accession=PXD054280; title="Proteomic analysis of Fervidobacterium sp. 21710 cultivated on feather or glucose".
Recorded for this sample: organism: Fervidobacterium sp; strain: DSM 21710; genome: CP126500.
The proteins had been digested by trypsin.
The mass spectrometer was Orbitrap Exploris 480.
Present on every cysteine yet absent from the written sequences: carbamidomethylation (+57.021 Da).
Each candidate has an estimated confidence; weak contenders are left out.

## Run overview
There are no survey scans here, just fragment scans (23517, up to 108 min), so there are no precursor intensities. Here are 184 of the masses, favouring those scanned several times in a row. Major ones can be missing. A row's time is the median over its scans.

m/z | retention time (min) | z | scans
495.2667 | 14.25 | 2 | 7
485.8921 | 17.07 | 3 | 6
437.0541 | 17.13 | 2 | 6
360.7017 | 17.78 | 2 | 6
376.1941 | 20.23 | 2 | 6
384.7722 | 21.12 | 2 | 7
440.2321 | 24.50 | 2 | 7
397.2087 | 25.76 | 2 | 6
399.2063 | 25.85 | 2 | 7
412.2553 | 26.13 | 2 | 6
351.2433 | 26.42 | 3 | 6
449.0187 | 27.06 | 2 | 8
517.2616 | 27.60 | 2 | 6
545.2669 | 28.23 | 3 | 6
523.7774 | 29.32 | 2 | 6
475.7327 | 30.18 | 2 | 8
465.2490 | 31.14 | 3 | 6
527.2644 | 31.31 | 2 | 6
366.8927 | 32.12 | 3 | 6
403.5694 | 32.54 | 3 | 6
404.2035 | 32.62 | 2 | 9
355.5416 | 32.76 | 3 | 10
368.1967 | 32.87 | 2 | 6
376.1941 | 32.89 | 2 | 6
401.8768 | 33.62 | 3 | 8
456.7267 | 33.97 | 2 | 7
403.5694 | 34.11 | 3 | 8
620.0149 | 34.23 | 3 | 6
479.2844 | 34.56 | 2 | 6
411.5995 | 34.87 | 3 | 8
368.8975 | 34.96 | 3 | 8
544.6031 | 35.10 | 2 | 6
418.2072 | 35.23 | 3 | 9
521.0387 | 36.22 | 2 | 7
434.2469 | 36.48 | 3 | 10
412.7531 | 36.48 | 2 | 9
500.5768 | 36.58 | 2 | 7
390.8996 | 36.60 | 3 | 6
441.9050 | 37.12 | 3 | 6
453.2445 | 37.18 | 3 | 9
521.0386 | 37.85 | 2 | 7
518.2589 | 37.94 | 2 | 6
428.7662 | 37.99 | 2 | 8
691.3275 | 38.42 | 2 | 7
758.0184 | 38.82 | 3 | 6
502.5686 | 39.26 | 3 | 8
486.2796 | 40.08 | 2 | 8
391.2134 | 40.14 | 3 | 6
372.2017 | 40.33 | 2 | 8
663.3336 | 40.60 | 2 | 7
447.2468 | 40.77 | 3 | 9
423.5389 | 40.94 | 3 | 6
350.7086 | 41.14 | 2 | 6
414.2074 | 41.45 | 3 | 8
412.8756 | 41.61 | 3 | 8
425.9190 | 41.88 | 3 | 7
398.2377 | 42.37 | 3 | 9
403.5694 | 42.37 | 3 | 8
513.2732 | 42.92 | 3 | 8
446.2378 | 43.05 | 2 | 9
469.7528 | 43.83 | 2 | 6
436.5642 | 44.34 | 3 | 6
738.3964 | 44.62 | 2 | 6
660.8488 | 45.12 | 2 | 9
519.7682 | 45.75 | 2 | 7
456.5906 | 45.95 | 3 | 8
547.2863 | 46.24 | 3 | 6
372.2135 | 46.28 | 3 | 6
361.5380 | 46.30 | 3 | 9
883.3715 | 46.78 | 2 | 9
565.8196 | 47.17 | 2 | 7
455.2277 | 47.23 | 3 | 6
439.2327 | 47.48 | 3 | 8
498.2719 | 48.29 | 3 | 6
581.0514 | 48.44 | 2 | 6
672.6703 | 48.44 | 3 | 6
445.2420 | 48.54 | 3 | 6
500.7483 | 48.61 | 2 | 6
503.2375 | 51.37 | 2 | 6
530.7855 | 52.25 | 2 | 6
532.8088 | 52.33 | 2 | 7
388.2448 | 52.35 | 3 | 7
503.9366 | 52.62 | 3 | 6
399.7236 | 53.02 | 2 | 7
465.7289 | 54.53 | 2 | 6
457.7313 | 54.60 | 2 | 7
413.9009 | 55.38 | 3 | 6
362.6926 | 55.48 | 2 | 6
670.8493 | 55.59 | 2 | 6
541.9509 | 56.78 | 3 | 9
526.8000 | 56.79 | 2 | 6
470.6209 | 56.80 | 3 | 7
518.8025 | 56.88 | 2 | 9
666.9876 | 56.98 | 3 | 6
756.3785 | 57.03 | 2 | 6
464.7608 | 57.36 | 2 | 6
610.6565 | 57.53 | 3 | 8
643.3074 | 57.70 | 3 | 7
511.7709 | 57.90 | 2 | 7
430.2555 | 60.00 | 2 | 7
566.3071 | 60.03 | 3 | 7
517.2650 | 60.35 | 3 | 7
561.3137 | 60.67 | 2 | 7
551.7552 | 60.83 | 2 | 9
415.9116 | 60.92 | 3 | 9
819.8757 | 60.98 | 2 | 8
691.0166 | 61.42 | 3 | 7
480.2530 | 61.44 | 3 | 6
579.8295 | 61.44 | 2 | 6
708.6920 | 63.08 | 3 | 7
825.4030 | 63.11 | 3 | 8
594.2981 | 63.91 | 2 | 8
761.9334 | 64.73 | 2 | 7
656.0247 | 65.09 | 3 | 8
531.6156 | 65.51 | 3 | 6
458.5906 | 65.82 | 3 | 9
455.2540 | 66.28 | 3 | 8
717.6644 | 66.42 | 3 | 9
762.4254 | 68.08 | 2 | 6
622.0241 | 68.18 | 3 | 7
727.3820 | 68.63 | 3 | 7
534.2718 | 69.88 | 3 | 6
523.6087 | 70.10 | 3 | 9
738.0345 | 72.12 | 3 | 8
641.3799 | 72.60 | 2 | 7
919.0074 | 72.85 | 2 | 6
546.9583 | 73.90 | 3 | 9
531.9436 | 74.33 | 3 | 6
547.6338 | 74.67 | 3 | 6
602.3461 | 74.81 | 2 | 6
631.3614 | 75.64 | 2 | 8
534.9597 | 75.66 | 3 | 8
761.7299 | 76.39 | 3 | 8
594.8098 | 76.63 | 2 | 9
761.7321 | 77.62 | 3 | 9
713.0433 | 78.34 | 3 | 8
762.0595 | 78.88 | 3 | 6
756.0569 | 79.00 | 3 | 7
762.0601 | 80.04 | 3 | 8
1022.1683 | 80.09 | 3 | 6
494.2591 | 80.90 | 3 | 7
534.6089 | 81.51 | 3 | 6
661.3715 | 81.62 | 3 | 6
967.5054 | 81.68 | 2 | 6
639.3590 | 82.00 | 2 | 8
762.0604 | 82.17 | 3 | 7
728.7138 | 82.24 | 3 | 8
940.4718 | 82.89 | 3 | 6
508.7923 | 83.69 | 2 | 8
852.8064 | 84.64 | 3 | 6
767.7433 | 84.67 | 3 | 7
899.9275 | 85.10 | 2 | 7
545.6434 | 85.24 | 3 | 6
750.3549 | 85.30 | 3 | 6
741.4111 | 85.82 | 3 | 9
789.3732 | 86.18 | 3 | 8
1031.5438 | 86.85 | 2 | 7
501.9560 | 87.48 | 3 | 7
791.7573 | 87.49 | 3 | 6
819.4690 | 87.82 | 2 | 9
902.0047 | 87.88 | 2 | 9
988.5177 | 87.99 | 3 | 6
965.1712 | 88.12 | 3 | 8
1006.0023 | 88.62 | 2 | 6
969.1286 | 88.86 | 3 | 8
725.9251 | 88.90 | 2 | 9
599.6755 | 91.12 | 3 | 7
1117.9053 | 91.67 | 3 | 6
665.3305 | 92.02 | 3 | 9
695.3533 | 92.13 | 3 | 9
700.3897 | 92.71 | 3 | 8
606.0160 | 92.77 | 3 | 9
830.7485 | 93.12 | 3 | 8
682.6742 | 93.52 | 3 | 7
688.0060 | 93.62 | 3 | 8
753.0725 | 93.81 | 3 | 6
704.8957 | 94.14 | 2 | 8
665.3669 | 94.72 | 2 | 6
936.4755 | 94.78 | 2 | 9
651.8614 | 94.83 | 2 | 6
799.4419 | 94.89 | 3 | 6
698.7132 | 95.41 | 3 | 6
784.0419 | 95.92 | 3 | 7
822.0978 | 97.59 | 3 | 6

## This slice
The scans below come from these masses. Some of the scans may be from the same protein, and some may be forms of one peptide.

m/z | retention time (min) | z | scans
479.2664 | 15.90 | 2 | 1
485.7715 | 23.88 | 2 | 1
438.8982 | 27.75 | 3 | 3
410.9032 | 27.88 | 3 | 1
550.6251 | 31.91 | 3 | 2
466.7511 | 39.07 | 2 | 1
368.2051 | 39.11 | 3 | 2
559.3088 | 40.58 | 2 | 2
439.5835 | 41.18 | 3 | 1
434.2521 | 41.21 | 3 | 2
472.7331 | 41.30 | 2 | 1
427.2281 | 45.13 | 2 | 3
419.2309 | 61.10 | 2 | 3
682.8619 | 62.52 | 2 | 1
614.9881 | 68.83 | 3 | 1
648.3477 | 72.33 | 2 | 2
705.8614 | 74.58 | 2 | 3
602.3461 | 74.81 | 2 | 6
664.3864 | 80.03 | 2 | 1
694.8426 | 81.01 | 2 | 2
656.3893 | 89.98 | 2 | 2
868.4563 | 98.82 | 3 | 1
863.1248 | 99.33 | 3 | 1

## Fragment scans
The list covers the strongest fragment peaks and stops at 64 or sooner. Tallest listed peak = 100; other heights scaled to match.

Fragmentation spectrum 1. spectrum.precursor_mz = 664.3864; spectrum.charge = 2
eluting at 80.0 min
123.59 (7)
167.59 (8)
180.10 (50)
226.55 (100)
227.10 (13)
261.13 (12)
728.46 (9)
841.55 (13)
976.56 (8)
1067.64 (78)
Best candidate: IM[Oxidation]PEIEVLIVR
Confidence: good
Protein: 3-phosphoglycerate dehydrogenase (ENT72_04320, A0A172T2Z7, Fervidobacterium pennivorans)
Identified fragments:
- b2, 261.13
- y6, 728.46
- y7, 841.55
- y9, 1067.64

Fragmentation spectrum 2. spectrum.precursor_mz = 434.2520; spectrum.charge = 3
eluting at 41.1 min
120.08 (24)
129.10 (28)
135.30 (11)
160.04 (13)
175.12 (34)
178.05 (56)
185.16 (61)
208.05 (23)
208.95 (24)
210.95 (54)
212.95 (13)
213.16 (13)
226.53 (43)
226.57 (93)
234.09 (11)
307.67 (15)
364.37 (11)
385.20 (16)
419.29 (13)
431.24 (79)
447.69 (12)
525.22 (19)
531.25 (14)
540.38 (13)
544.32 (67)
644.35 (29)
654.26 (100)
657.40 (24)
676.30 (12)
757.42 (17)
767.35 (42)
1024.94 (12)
Best candidate: MKDGVIIINAAR
Confidence: good
Protein: 3-phosphoglycerate dehydrogenase (ENT72_04320, A0A172T2Z7, Fervidobacterium pennivorans)
Identified fragments:
- y1, 175.12
- internal DGVI, 385.20
- y4, 431.24
- b5, 531.25
- y5, 544.32
- b6, 644.35
- y6, 657.40
- b7, 757.42

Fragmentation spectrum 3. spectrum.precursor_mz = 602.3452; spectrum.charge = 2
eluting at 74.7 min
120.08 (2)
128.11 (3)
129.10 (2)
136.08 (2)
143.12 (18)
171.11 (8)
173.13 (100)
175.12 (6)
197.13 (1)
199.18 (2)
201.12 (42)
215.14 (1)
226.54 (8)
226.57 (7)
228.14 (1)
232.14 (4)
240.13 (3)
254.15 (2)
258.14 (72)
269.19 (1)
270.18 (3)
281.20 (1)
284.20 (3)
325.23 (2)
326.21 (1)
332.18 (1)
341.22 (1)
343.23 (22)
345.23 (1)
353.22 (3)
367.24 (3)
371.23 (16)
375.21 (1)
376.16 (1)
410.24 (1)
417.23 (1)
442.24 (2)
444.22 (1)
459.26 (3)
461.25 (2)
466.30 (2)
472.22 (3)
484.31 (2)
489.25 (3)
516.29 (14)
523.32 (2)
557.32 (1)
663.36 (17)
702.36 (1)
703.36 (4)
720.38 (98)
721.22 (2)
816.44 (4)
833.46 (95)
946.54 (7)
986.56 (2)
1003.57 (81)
Best candidate: TVGIIGFGNIGR
Confidence: firm
Protein: 3-phosphoglycerate dehydrogenase (ENT72_04320, A0A172T2Z7, Fervidobacterium pennivorans)
Identified fragments:
- imm. F, 120.08
- internal GI-CO, 143.12
- internal GI, 171.11
- a2, 173.13
- y1, 175.12
- b2, 201.12
- internal NI, 228.14
- y2, 232.14
- b3-H2O, 240.13
- b3, 258.14
- internal VGI, 270.18
- internal GII, 284.20
- y6++, 332.18
- internal GIIG, 341.22
- a4, 343.23
- y3, 345.23
- b4-H2O, 353.22
- b4, 371.23
- internal GFGN, 376.16
- y8++, 417.23
- y4-NH3, 442.24
- y4, 459.26
- b5-H2O, 466.30
- b5, 484.31
- y5, 516.29
- b6-H2O, 523.32
- y6, 663.36
- y7-NH3, 703.36
- y7, 720.38
- y8-NH3, 816.44
- y8, 833.46
- y9, 946.54
- y10, 1003.57

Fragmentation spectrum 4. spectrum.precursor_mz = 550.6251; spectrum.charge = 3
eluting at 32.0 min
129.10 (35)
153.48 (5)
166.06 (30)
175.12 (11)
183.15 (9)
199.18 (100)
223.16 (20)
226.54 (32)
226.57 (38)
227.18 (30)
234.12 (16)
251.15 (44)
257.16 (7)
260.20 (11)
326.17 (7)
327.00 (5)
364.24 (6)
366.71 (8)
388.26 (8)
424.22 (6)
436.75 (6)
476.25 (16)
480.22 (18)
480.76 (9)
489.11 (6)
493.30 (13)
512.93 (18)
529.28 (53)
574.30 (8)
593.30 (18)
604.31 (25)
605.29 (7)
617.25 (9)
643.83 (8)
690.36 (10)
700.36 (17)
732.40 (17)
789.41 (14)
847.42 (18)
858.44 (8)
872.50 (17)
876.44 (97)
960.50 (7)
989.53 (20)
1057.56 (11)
Best candidate: IHINDPLDKQATER
Confidence: firm
Protein: 3-phosphoglycerate dehydrogenase (ENT72_04320, A0A172T2Z7, Fervidobacterium pennivorans)
Identified fragments:
- y1, 175.12
- a2, 223.16
- b2, 251.15
- internal DPL, 326.17
- b3, 364.24
- y6++, 366.71
- y7++, 424.22
- y4, 476.25
- internal HIND, 480.22
- y8++, 480.76
- y13+++, 512.93
- y9++, 529.28
- b5, 593.30
- y5, 604.31
- y11++, 643.83
- b6, 690.36
- y12++, 700.36
- y6, 732.40
- y7, 847.42
- y8, 960.50
- y9, 1057.56

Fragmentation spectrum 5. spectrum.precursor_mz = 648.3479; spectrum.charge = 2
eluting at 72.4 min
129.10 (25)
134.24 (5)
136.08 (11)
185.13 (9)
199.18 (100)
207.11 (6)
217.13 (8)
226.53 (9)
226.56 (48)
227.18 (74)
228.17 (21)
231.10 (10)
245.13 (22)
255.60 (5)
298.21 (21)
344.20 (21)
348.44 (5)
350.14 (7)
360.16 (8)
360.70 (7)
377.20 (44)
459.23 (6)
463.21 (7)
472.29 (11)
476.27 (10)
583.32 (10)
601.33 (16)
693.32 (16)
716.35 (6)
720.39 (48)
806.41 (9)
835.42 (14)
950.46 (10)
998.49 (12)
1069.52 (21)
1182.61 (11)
Best candidate: ILAYDPFVKET
Confidence: firm
Protein: 3-phosphoglycerate dehydrogenase (ENT72_04320, A0A172T2Z7, Fervidobacterium pennivorans)
Identified fragments:
- imm. Y, 136.08
- internal LA, 185.13
- a2, 199.18
- internal PF-CO, 217.13
- b2, 227.18
- y2-H2O, 231.10
- internal PF, 245.13
- b3, 298.21
- internal PFV, 344.20
- internal AYD, 350.14
- internal DPF, 360.16
- y6++, 360.70
- y3, 377.20
- internal DPFV, 459.23
- internal PFVK, 472.29
- y4, 476.27
- internal PFVKE, 601.33
- y6, 720.39
- y7, 835.42
- y8, 998.49
- y9, 1069.52
- y10, 1182.61

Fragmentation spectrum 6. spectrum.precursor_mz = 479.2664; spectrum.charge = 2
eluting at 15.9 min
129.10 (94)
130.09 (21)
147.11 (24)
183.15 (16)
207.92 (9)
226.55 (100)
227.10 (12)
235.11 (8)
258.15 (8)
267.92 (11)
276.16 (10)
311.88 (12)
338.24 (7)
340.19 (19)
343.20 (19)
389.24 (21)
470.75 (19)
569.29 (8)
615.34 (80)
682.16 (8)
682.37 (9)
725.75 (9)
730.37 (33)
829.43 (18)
Best candidate: KVDPELEK
Confidence: firm
Protein: methylmalonyl-CoA mutase (ENT78_06645, A0A7V4KDX9, Fervidobacterium pennivorans)
Identified fragments:
- y1-H2O, 129.10
- y1-NH3, 130.09
- y1, 147.11
- internal PE, 227.10
- y2-H2O, 258.15
- y2, 276.16
- internal PEL, 340.19
- b3, 343.20
- y3, 389.24
- p-NH3++, 470.75
- b5, 569.29
- y5, 615.34
- b6, 682.37
- y6, 730.37
- y7, 829.43

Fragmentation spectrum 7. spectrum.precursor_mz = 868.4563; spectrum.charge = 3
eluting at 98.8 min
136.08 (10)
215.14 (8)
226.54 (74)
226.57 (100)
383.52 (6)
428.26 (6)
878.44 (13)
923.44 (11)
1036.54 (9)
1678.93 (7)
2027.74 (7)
Best candidate: VINTPGANSISVAELTIGLM[Oxidation]IACSR
Confidence: tentative
Lower-ranked matches: VLNTPGANSISVAELTIGLM[Oxidation]IACSR (speculative)
Protein: 3-phosphoglycerate dehydrogenase (ENT72_04320, A0A172T2Z7, Fervidobacterium pennivorans), if the peptide is right
Identified fragments, assuming the first:
- b4, 428.26
- y8, 923.44
- y9, 1036.54

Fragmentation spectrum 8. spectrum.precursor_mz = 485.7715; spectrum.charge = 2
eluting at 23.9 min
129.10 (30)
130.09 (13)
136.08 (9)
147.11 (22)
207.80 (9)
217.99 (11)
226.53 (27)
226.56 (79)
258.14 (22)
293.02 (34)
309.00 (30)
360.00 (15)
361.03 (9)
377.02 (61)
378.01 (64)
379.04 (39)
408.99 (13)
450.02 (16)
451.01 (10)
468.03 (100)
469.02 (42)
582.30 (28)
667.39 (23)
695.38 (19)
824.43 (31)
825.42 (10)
Best candidate: not identified

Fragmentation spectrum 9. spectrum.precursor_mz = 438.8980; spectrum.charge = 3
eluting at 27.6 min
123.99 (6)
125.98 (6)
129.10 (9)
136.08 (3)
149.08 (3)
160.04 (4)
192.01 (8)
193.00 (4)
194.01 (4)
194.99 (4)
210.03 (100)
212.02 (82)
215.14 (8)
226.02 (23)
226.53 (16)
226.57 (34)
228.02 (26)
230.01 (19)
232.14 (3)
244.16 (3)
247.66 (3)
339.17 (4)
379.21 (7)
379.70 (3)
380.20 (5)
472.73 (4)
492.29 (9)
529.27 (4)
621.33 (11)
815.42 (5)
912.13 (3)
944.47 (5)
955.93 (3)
Best candidate: KELEGHELFGR
Confidence: good
Protein: 3-phosphoglycerate dehydrogenase (ENT72_04320, A0A172T2Z7, Fervidobacterium pennivorans)
Identified fragments:
- y2, 232.14
- b6-NH3++, 339.17
- y3, 379.21
- y6++, 379.70
- y8++, 472.73
- y4, 492.29
- y9++, 529.27
- y5, 621.33
- y7, 815.42
- y8, 944.47

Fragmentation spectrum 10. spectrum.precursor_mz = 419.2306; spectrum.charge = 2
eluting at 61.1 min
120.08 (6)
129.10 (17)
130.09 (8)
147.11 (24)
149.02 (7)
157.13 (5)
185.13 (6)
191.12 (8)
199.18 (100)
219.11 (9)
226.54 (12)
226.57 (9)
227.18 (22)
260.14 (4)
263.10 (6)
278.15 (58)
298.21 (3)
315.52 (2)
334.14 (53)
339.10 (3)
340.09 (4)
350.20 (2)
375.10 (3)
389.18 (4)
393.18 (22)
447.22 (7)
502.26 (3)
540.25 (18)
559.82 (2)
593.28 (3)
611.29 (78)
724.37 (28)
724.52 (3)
Best candidate: LLAFDMK
Confidence: firm
Protein: 3-phosphoglycerate dehydrogenase (ENT72_04320, A0A172T2Z7, Fervidobacterium pennivorans)
Identified fragments:
- imm. F, 120.08
- y1-H2O, 129.10
- y1-NH3, 130.09
- y1, 147.11
- internal LA-CO, 157.13
- internal LA, 185.13
- internal AF-CO, 191.12
- a2, 199.18
- internal AF, 219.11
- b2, 227.18
- y2-H2O, 260.14
- internal FD, 263.10
- y2, 278.15
- b3, 298.21
- internal AFD, 334.14
- y3, 393.18
- internal LAFD, 447.22
- y4, 540.25
- y5-H2O, 593.28
- y5, 611.29
- y6, 724.37

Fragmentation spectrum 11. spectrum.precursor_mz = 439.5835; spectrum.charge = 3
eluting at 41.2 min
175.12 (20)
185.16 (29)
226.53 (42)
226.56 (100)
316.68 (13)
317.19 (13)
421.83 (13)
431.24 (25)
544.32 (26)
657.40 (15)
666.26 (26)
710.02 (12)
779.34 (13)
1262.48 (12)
Relative to scan 2, the neutral mass is about 15.99 Da heavier. Shared peaks include scan 2's y1, y4, y5 and y6.
Best candidate: M[Oxidation]KDGVIIINAAR
Confidence: good
Protein: 3-phosphoglycerate dehydrogenase (ENT72_04320, A0A172T2Z7, Fervidobacterium pennivorans)
Identified fragments:
- y1, 175.12
- y3, 317.19
- y4, 431.24
- y5, 544.32
- y6, 657.40

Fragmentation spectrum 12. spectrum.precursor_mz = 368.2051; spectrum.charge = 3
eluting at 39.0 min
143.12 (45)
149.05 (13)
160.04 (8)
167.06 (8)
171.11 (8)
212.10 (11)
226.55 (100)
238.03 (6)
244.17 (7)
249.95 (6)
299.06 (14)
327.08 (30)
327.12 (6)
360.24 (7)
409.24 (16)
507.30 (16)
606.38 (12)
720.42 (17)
Best candidate: GLDPNVFGKR
Confidence: firm
Protein: methylmalonyl-CoA mutase (ENT78_06645, A0A7V4KDX9, Fervidobacterium pennivorans)
Identified fragments:
- a2, 143.12
- b2, 171.11
- y3, 360.24
- y7++, 409.24
- y4, 507.30
- y5, 606.38
- y6, 720.42

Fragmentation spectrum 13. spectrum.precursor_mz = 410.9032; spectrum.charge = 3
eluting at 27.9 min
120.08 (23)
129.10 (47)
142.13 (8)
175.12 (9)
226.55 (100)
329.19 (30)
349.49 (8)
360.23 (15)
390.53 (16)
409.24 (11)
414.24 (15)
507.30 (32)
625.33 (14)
Compared with scan 12, the neutral mass is about 128.09 Da heavier. Shared peaks include scan 12's y3, y4 and y7++.
Best candidate: KGLDPNVFGKR
Confidence: firm
Protein: methylmalonyl-CoA mutase (ENT78_06645, A0A7V4KDX9, Fervidobacterium pennivorans)
Identified fragments:
- imm. F, 120.08
- y1, 175.12
- y3, 360.23
- y7++, 409.24
- b4, 414.24
- y4, 507.30
- b6, 625.33

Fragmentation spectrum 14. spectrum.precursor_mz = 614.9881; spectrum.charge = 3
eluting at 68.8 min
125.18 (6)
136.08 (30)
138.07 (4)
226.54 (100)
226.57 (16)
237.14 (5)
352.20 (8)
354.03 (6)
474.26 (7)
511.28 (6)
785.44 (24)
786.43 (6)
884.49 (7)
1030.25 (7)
Best candidate: ESDYITIHVPLTPETK
Confidence: good
Protein: 3-phosphoglycerate dehydrogenase (ENT72_04320, A0A172T2Z7, Fervidobacterium pennivorans)
Identified fragments:
- imm. Y, 136.08
- internal TIH, 352.20
- y4, 474.26
- y9++, 511.28
- y7, 785.44
- y8, 884.49

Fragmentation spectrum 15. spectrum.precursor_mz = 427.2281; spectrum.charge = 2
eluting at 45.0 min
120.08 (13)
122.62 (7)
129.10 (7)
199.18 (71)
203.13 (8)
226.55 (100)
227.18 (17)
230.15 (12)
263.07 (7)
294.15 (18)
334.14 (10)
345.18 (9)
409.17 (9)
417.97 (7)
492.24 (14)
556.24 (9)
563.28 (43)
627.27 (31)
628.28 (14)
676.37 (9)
Compared with scan 10, the neutral mass is about 16.00 Da heavier. The peaks in common include scan 10's b2. Shifted by that mass: that scan's y2 to 294.15, y3 to 409.17, y4 to 556.24.
Best candidate: LLAFDM[Oxidation]K
Confidence: firm
Protein: 3-phosphoglycerate dehydrogenase (ENT72_04320, A0A172T2Z7, Fervidobacterium pennivorans)
Identified fragments:
- imm. F, 120.08
- y1-H2O, 129.10
- a2, 199.18
- b2, 227.18
- y2-CH4SO, 230.15
- internal DM[Oxidation], 263.07
- y2, 294.15
- internal AFD, 334.14
- y3-CH4SO, 345.18
- y3, 409.17
- y4-CH4SO, 492.24
- y4, 556.24
- y5-CH4SO, 563.28

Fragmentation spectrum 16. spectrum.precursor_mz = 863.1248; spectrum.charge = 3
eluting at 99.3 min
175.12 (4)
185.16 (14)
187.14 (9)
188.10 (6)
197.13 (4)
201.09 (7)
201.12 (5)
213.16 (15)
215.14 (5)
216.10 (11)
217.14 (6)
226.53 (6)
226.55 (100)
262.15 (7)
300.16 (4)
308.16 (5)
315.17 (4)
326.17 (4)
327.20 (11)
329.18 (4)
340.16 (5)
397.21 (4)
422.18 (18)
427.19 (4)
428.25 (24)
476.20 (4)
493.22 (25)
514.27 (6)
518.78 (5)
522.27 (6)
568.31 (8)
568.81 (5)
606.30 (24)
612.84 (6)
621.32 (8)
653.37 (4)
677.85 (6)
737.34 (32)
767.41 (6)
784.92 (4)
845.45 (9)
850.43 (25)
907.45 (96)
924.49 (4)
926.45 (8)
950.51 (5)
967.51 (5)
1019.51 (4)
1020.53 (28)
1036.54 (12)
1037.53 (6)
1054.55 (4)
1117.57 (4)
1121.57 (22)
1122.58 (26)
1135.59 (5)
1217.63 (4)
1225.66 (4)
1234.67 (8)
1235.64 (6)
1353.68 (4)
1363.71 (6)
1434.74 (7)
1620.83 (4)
Best candidate: VINTPGANSISVAELTIGLMIACSR
Confidence: fair
Lower-ranked matches: VLNTPGANSISVAELTIGLMIACSR (speculative)
Protein: 3-phosphoglycerate dehydrogenase (ENT72_04320, A0A172T2Z7, Fervidobacterium pennivorans)
Identified fragments, assuming the first:
- y1, 175.12
- a2, 185.16
- internal LT-CO, 187.14
- internal NT-CO, 188.10
- internal LT-H2O, 197.13
- internal AE, 201.09
- internal SI, 201.12
- b2, 213.16
- internal LT, 215.14
- internal NT, 216.10
- y2, 262.15
- internal VAE, 300.16
- internal NSI, 315.17
- b3, 327.20
- internal INT, 329.18
- internal PGAN, 340.16
- y3, 422.18
- internal PGANS, 427.19
- b4, 428.25
- y4-NH3, 476.20
- y4, 493.22
- y5, 606.30
- b7, 653.37
- y6, 737.34
- b8, 767.41
- y7, 850.43
- y8, 907.45
- b10-NH3, 950.51
- b10, 967.51
- y9, 1020.53
- b11-H2O, 1036.54
- b11-NH3, 1037.53
- b11, 1054.55
- y10, 1121.57
- y22-NH3++, 1122.58
- b12-H2O, 1135.59
- y11-NH3, 1217.63
- y11, 1234.67
- y24-H2O++, 1235.64
- b14, 1353.68
- y12, 1363.71
- y13, 1434.74
- y15, 1620.83

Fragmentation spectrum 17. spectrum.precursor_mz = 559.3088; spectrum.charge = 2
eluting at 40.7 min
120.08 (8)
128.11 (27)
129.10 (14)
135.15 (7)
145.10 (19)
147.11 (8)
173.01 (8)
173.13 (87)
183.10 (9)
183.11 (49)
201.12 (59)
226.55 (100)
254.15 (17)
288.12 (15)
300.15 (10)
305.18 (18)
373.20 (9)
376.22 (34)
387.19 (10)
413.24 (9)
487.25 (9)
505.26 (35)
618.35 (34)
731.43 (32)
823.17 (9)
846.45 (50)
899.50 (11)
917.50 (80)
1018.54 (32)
Best candidate: VTADIIEAGTK
Confidence: firm
Protein: 3-phosphoglycerate dehydrogenase (ENT72_04320, A0A172T2Z7, Fervidobacterium pennivorans)
Identified fragments:
- y1-H2O, 129.10
- y1, 147.11
- a2, 173.13
- b2-H2O, 183.11
- b2, 201.12
- b3-H2O, 254.15
- internal TAD, 288.12
- internal ADI, 300.15
- y3, 305.18
- y4, 376.22
- internal ADII, 413.24
- y5-H2O, 487.25
- y5, 505.26
- y6, 618.35
- y7, 731.43
- y8, 846.45
- y9, 917.50
- y10, 1018.54

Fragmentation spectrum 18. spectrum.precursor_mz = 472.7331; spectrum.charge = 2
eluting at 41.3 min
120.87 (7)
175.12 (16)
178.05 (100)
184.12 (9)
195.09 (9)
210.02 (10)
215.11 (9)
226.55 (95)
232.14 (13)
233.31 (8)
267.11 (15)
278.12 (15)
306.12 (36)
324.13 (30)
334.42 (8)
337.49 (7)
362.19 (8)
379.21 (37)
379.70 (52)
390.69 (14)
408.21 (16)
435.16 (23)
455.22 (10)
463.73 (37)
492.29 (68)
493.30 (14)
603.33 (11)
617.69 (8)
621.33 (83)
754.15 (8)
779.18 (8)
Relative to scan 9, this peptide measures about 370.22 Da lighter. The peaks in common include scan 9's y2, y3, y4, y5 and y6++.
Best candidate: EGHELFGR
Confidence: firm
Protein: 3-phosphoglycerate dehydrogenase (ENT72_04320, A0A172T2Z7, Fervidobacterium pennivorans)
Identified fragments:
- y1, 175.12
- internal GH, 195.09
- y2-NH3, 215.11
- y2, 232.14
- internal HE, 267.11
- b3-H2O, 306.12
- b3, 324.13
- y3-NH3, 362.19
- y3, 379.21
- y6++, 379.70
- y7++, 408.21
- b4-H2O, 435.16
- p-H2O++, 463.73
- y4, 492.29
- y5-H2O, 603.33
- y5, 621.33

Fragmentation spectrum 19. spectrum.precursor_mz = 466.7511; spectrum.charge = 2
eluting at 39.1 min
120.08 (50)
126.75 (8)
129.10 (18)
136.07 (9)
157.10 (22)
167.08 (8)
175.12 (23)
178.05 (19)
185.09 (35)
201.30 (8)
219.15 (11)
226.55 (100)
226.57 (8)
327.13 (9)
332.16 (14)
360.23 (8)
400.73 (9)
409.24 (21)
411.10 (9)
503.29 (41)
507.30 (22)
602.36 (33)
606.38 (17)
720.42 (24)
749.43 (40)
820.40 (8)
Compared with scan 12, the neutral mass is about 170.11 Da lighter. The peaks in common include that scan's y3, y4, y5, y6 and y7++.
Best candidate: DPNVFGKR
Confidence: firm
Protein: methylmalonyl-CoA mutase (ENT78_06645, A0A7V4KDX9, Fervidobacterium pennivorans)
Identified fragments:
- imm. F, 120.08
- y1, 175.12
- a2, 185.09
- b3, 327.13
- y3, 360.23
- y7-NH3++, 400.73
- y7++, 409.24
- y4, 507.30
- y5, 606.38
- y6, 720.42

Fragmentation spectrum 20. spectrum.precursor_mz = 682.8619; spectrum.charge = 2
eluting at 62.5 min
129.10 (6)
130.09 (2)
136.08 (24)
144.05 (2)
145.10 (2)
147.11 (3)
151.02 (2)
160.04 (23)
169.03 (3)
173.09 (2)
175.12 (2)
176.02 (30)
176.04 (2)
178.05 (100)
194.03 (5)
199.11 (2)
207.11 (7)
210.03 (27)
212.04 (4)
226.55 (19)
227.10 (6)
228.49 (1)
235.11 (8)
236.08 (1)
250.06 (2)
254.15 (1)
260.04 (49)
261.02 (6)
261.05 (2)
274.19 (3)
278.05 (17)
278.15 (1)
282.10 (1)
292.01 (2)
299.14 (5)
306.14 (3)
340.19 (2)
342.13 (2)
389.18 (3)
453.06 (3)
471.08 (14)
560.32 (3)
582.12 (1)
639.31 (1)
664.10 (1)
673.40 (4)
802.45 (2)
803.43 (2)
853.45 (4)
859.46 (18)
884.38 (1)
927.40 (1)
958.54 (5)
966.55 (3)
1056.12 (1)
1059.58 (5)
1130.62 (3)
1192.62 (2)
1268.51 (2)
Best candidate: AYATVGEISNALR
Confidence: firm
Protein: methylmalonyl-CoA mutase (ENT78_06645, A0A7V4KDX9, Fervidobacterium pennivorans)
Identified fragments:
- imm. Y, 136.08
- y1, 175.12
- a2, 207.11
- b2, 235.11
- a3, 278.15
- b3, 306.14
- b4-H2O, 389.18
- y5, 560.32
- y6, 673.40
- y7, 802.45
- y8, 859.46
- y9, 958.54
- y10, 1059.58
- y11, 1130.62

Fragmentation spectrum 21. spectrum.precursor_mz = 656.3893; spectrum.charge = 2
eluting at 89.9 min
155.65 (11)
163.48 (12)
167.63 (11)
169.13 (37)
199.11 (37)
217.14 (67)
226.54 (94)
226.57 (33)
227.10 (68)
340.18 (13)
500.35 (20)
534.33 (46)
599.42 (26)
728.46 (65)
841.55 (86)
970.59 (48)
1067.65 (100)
Compared with scan 1, the neutral mass is about 15.99 Da lighter. Shared peaks include that scan's y6, y7 and y9.
Best candidate: IMPEIEVLIVR
Confidence: firm
Protein: 3-phosphoglycerate dehydrogenase (ENT72_04320, A0A172T2Z7, Fervidobacterium pennivorans)
Identified fragments:
- internal PE-CO, 199.11
- a2, 217.14
- internal PE, 227.10
- internal PEI, 340.18
- y4, 500.35
- y9++, 534.33
- y5, 599.42
- y6, 728.46
- y7, 841.55
- y8, 970.59
- y9, 1067.65

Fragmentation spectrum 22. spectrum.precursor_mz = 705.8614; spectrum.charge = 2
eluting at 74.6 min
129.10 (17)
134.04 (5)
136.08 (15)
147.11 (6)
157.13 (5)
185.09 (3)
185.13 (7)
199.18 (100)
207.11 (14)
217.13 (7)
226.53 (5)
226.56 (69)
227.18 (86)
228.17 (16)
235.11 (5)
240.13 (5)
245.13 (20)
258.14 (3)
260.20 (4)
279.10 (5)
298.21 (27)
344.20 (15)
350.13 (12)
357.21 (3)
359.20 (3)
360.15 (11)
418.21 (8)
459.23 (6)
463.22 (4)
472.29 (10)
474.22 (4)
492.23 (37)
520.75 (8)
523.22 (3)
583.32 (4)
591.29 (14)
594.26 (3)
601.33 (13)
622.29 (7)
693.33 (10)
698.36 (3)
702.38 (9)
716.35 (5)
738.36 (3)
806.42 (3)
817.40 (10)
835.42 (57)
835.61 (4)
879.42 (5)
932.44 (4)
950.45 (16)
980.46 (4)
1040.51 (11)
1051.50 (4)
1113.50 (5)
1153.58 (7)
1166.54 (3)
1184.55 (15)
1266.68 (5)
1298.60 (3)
Compared with scan 5, the neutral mass is about 115.03 Da heavier. The peaks in common include scan 5's b2 and b3. Moved by the same mass, divided by the ion's charge: scan 5's y3 to 492.23 (y4 here), y4 to 591.29 (y5 here), y6 to 835.42 (y7 here), y6++ to 418.21 (y7++ here), y7 to 950.45 (y8 here).
Best candidate: ILAYDPFVKETD
Confidence: firm
Protein: 3-phosphoglycerate dehydrogenase (ENT72_04320, A0A172T2Z7, Fervidobacterium pennivorans)
Identified fragments:
- y1, 134.04
- imm. Y, 136.08
- internal LA-CO, 157.13
- internal LA, 185.13
- a2, 199.18
- internal AY-CO, 207.11
- internal PF-CO, 217.13
- b2, 227.18
- internal AY, 235.11
- internal KE-H2O, 240.13
- internal PF, 245.13
- internal KE, 258.14
- internal YD, 279.10
- b3, 298.21
- internal PFV, 344.20
- internal AYD, 350.13
- internal VKE, 357.21
- internal DPF, 360.15
- y7++, 418.21
- internal LAYD, 463.22
- internal PFVK, 472.29
- y4-H2O, 474.22
- y4, 492.23
- internal YDPF, 523.22
- y5, 591.29
- internal PFVKE, 601.33
- internal PFVKET, 702.38
- y6, 738.36
- y7-H2O, 817.40
- y7, 835.42
- y8-H2O, 932.44
- y8, 950.45
- y9, 1113.50
- y10-H2O, 1166.54
- y10, 1184.55

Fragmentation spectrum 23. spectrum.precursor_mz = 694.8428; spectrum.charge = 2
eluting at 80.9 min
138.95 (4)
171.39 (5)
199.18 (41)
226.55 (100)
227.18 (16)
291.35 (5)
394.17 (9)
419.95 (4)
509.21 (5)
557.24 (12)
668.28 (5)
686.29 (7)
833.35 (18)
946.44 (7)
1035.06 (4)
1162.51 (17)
Best candidate: LITDIFEYCSK
Confidence: firm
Protein: methylmalonyl-CoA mutase (ENT78_06645, A0A7V4KDX9, Fervidobacterium pennivorans)
Identified fragments:
- a2, 199.18
- b2, 227.18
- y3, 394.17
- y4, 557.24
- y5-H2O, 668.28
- y5, 686.29
- y6, 833.35
- y7, 946.44
- y9, 1162.51

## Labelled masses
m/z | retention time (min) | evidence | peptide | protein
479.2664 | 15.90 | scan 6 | KVDPELEK | methylmalonyl-CoA mutase (A0A7V4KDX9)
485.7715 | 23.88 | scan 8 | no label | -
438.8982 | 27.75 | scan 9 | KELEGHELFGR | 3-phosphoglycerate dehydrogenase (A0A172T2Z7)
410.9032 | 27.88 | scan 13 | KGLDPNVFGKR | methylmalonyl-CoA mutase (A0A7V4KDX9)
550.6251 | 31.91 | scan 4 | IHINDPLDKQATER | 3-phosphoglycerate dehydrogenase (A0A172T2Z7)
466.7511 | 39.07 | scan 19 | DPNVFGKR | methylmalonyl-CoA mutase (A0A7V4KDX9)
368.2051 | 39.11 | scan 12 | GLDPNVFGKR | methylmalonyl-CoA mutase (A0A7V4KDX9)
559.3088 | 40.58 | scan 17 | VTADIIEAGTK | 3-phosphoglycerate dehydrogenase (A0A172T2Z7)
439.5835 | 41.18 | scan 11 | M[Oxidation]KDGVIIINAAR | 3-phosphoglycerate dehydrogenase (A0A172T2Z7)
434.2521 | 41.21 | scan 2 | MKDGVIIINAAR | 3-phosphoglycerate dehydrogenase (A0A172T2Z7)
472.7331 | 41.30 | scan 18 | EGHELFGR | 3-phosphoglycerate dehydrogenase (A0A172T2Z7)
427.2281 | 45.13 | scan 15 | LLAFDM[Oxidation]K | 3-phosphoglycerate dehydrogenase (A0A172T2Z7)
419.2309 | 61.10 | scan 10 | LLAFDMK | 3-phosphoglycerate dehydrogenase (A0A172T2Z7)
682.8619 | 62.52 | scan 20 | AYATVGEISNALR | methylmalonyl-CoA mutase (A0A7V4KDX9)
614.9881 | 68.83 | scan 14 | ESDYITIHVPLTPETK | 3-phosphoglycerate dehydrogenase (A0A172T2Z7)
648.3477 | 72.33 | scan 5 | ILAYDPFVKET | 3-phosphoglycerate dehydrogenase (A0A172T2Z7)
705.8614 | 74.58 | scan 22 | ILAYDPFVKETD | 3-phosphoglycerate dehydrogenase (A0A172T2Z7)
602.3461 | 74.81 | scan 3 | TVGIIGFGNIGR | 3-phosphoglycerate dehydrogenase (A0A172T2Z7)
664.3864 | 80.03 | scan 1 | IM[Oxidation]PEIEVLIVR | 3-phosphoglycerate dehydrogenase (A0A172T2Z7)
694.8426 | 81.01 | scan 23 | LITDIFEYCSK | methylmalonyl-CoA mutase (A0A7V4KDX9)
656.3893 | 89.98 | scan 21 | IMPEIEVLIVR | 3-phosphoglycerate dehydrogenase (A0A172T2Z7)
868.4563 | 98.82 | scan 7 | VINTPGANSISVAELTIGLM[Oxidation]IACSR (only a guess) | 3-phosphoglycerate dehydrogenase (A0A172T2Z7), if the peptide is right
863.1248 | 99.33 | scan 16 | VINTPGANSISVAELTIGLMIACSR (I or L uncertain) | 3-phosphoglycerate dehydrogenase (A0A172T2Z7)

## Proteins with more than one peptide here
- Scans 1, 2, 3, 4, 5, 9, 10, 11, 14, 15, 16, 17, 18, 21 and 22: 12 peptides of 3-phosphoglycerate dehydrogenase (ENT72_04320, A0A172T2Z7, Fervidobacterium pennivorans). These scans cover residues 3-16, 38-48, 53-63, 89-113, 130-152, 158-176, 190-205 and 216-227 of its 302 residues. Scan 7 may belong here too.
- Scans 6, 12, 13, 19, 20 and 23: 6 peptides of methylmalonyl-CoA mutase (ENT78_06645, A0A7V4KDX9, Fervidobacterium pennivorans). These scans cover residues 214-224, 267-277, 478-485 and 530-542 of its 554 residues.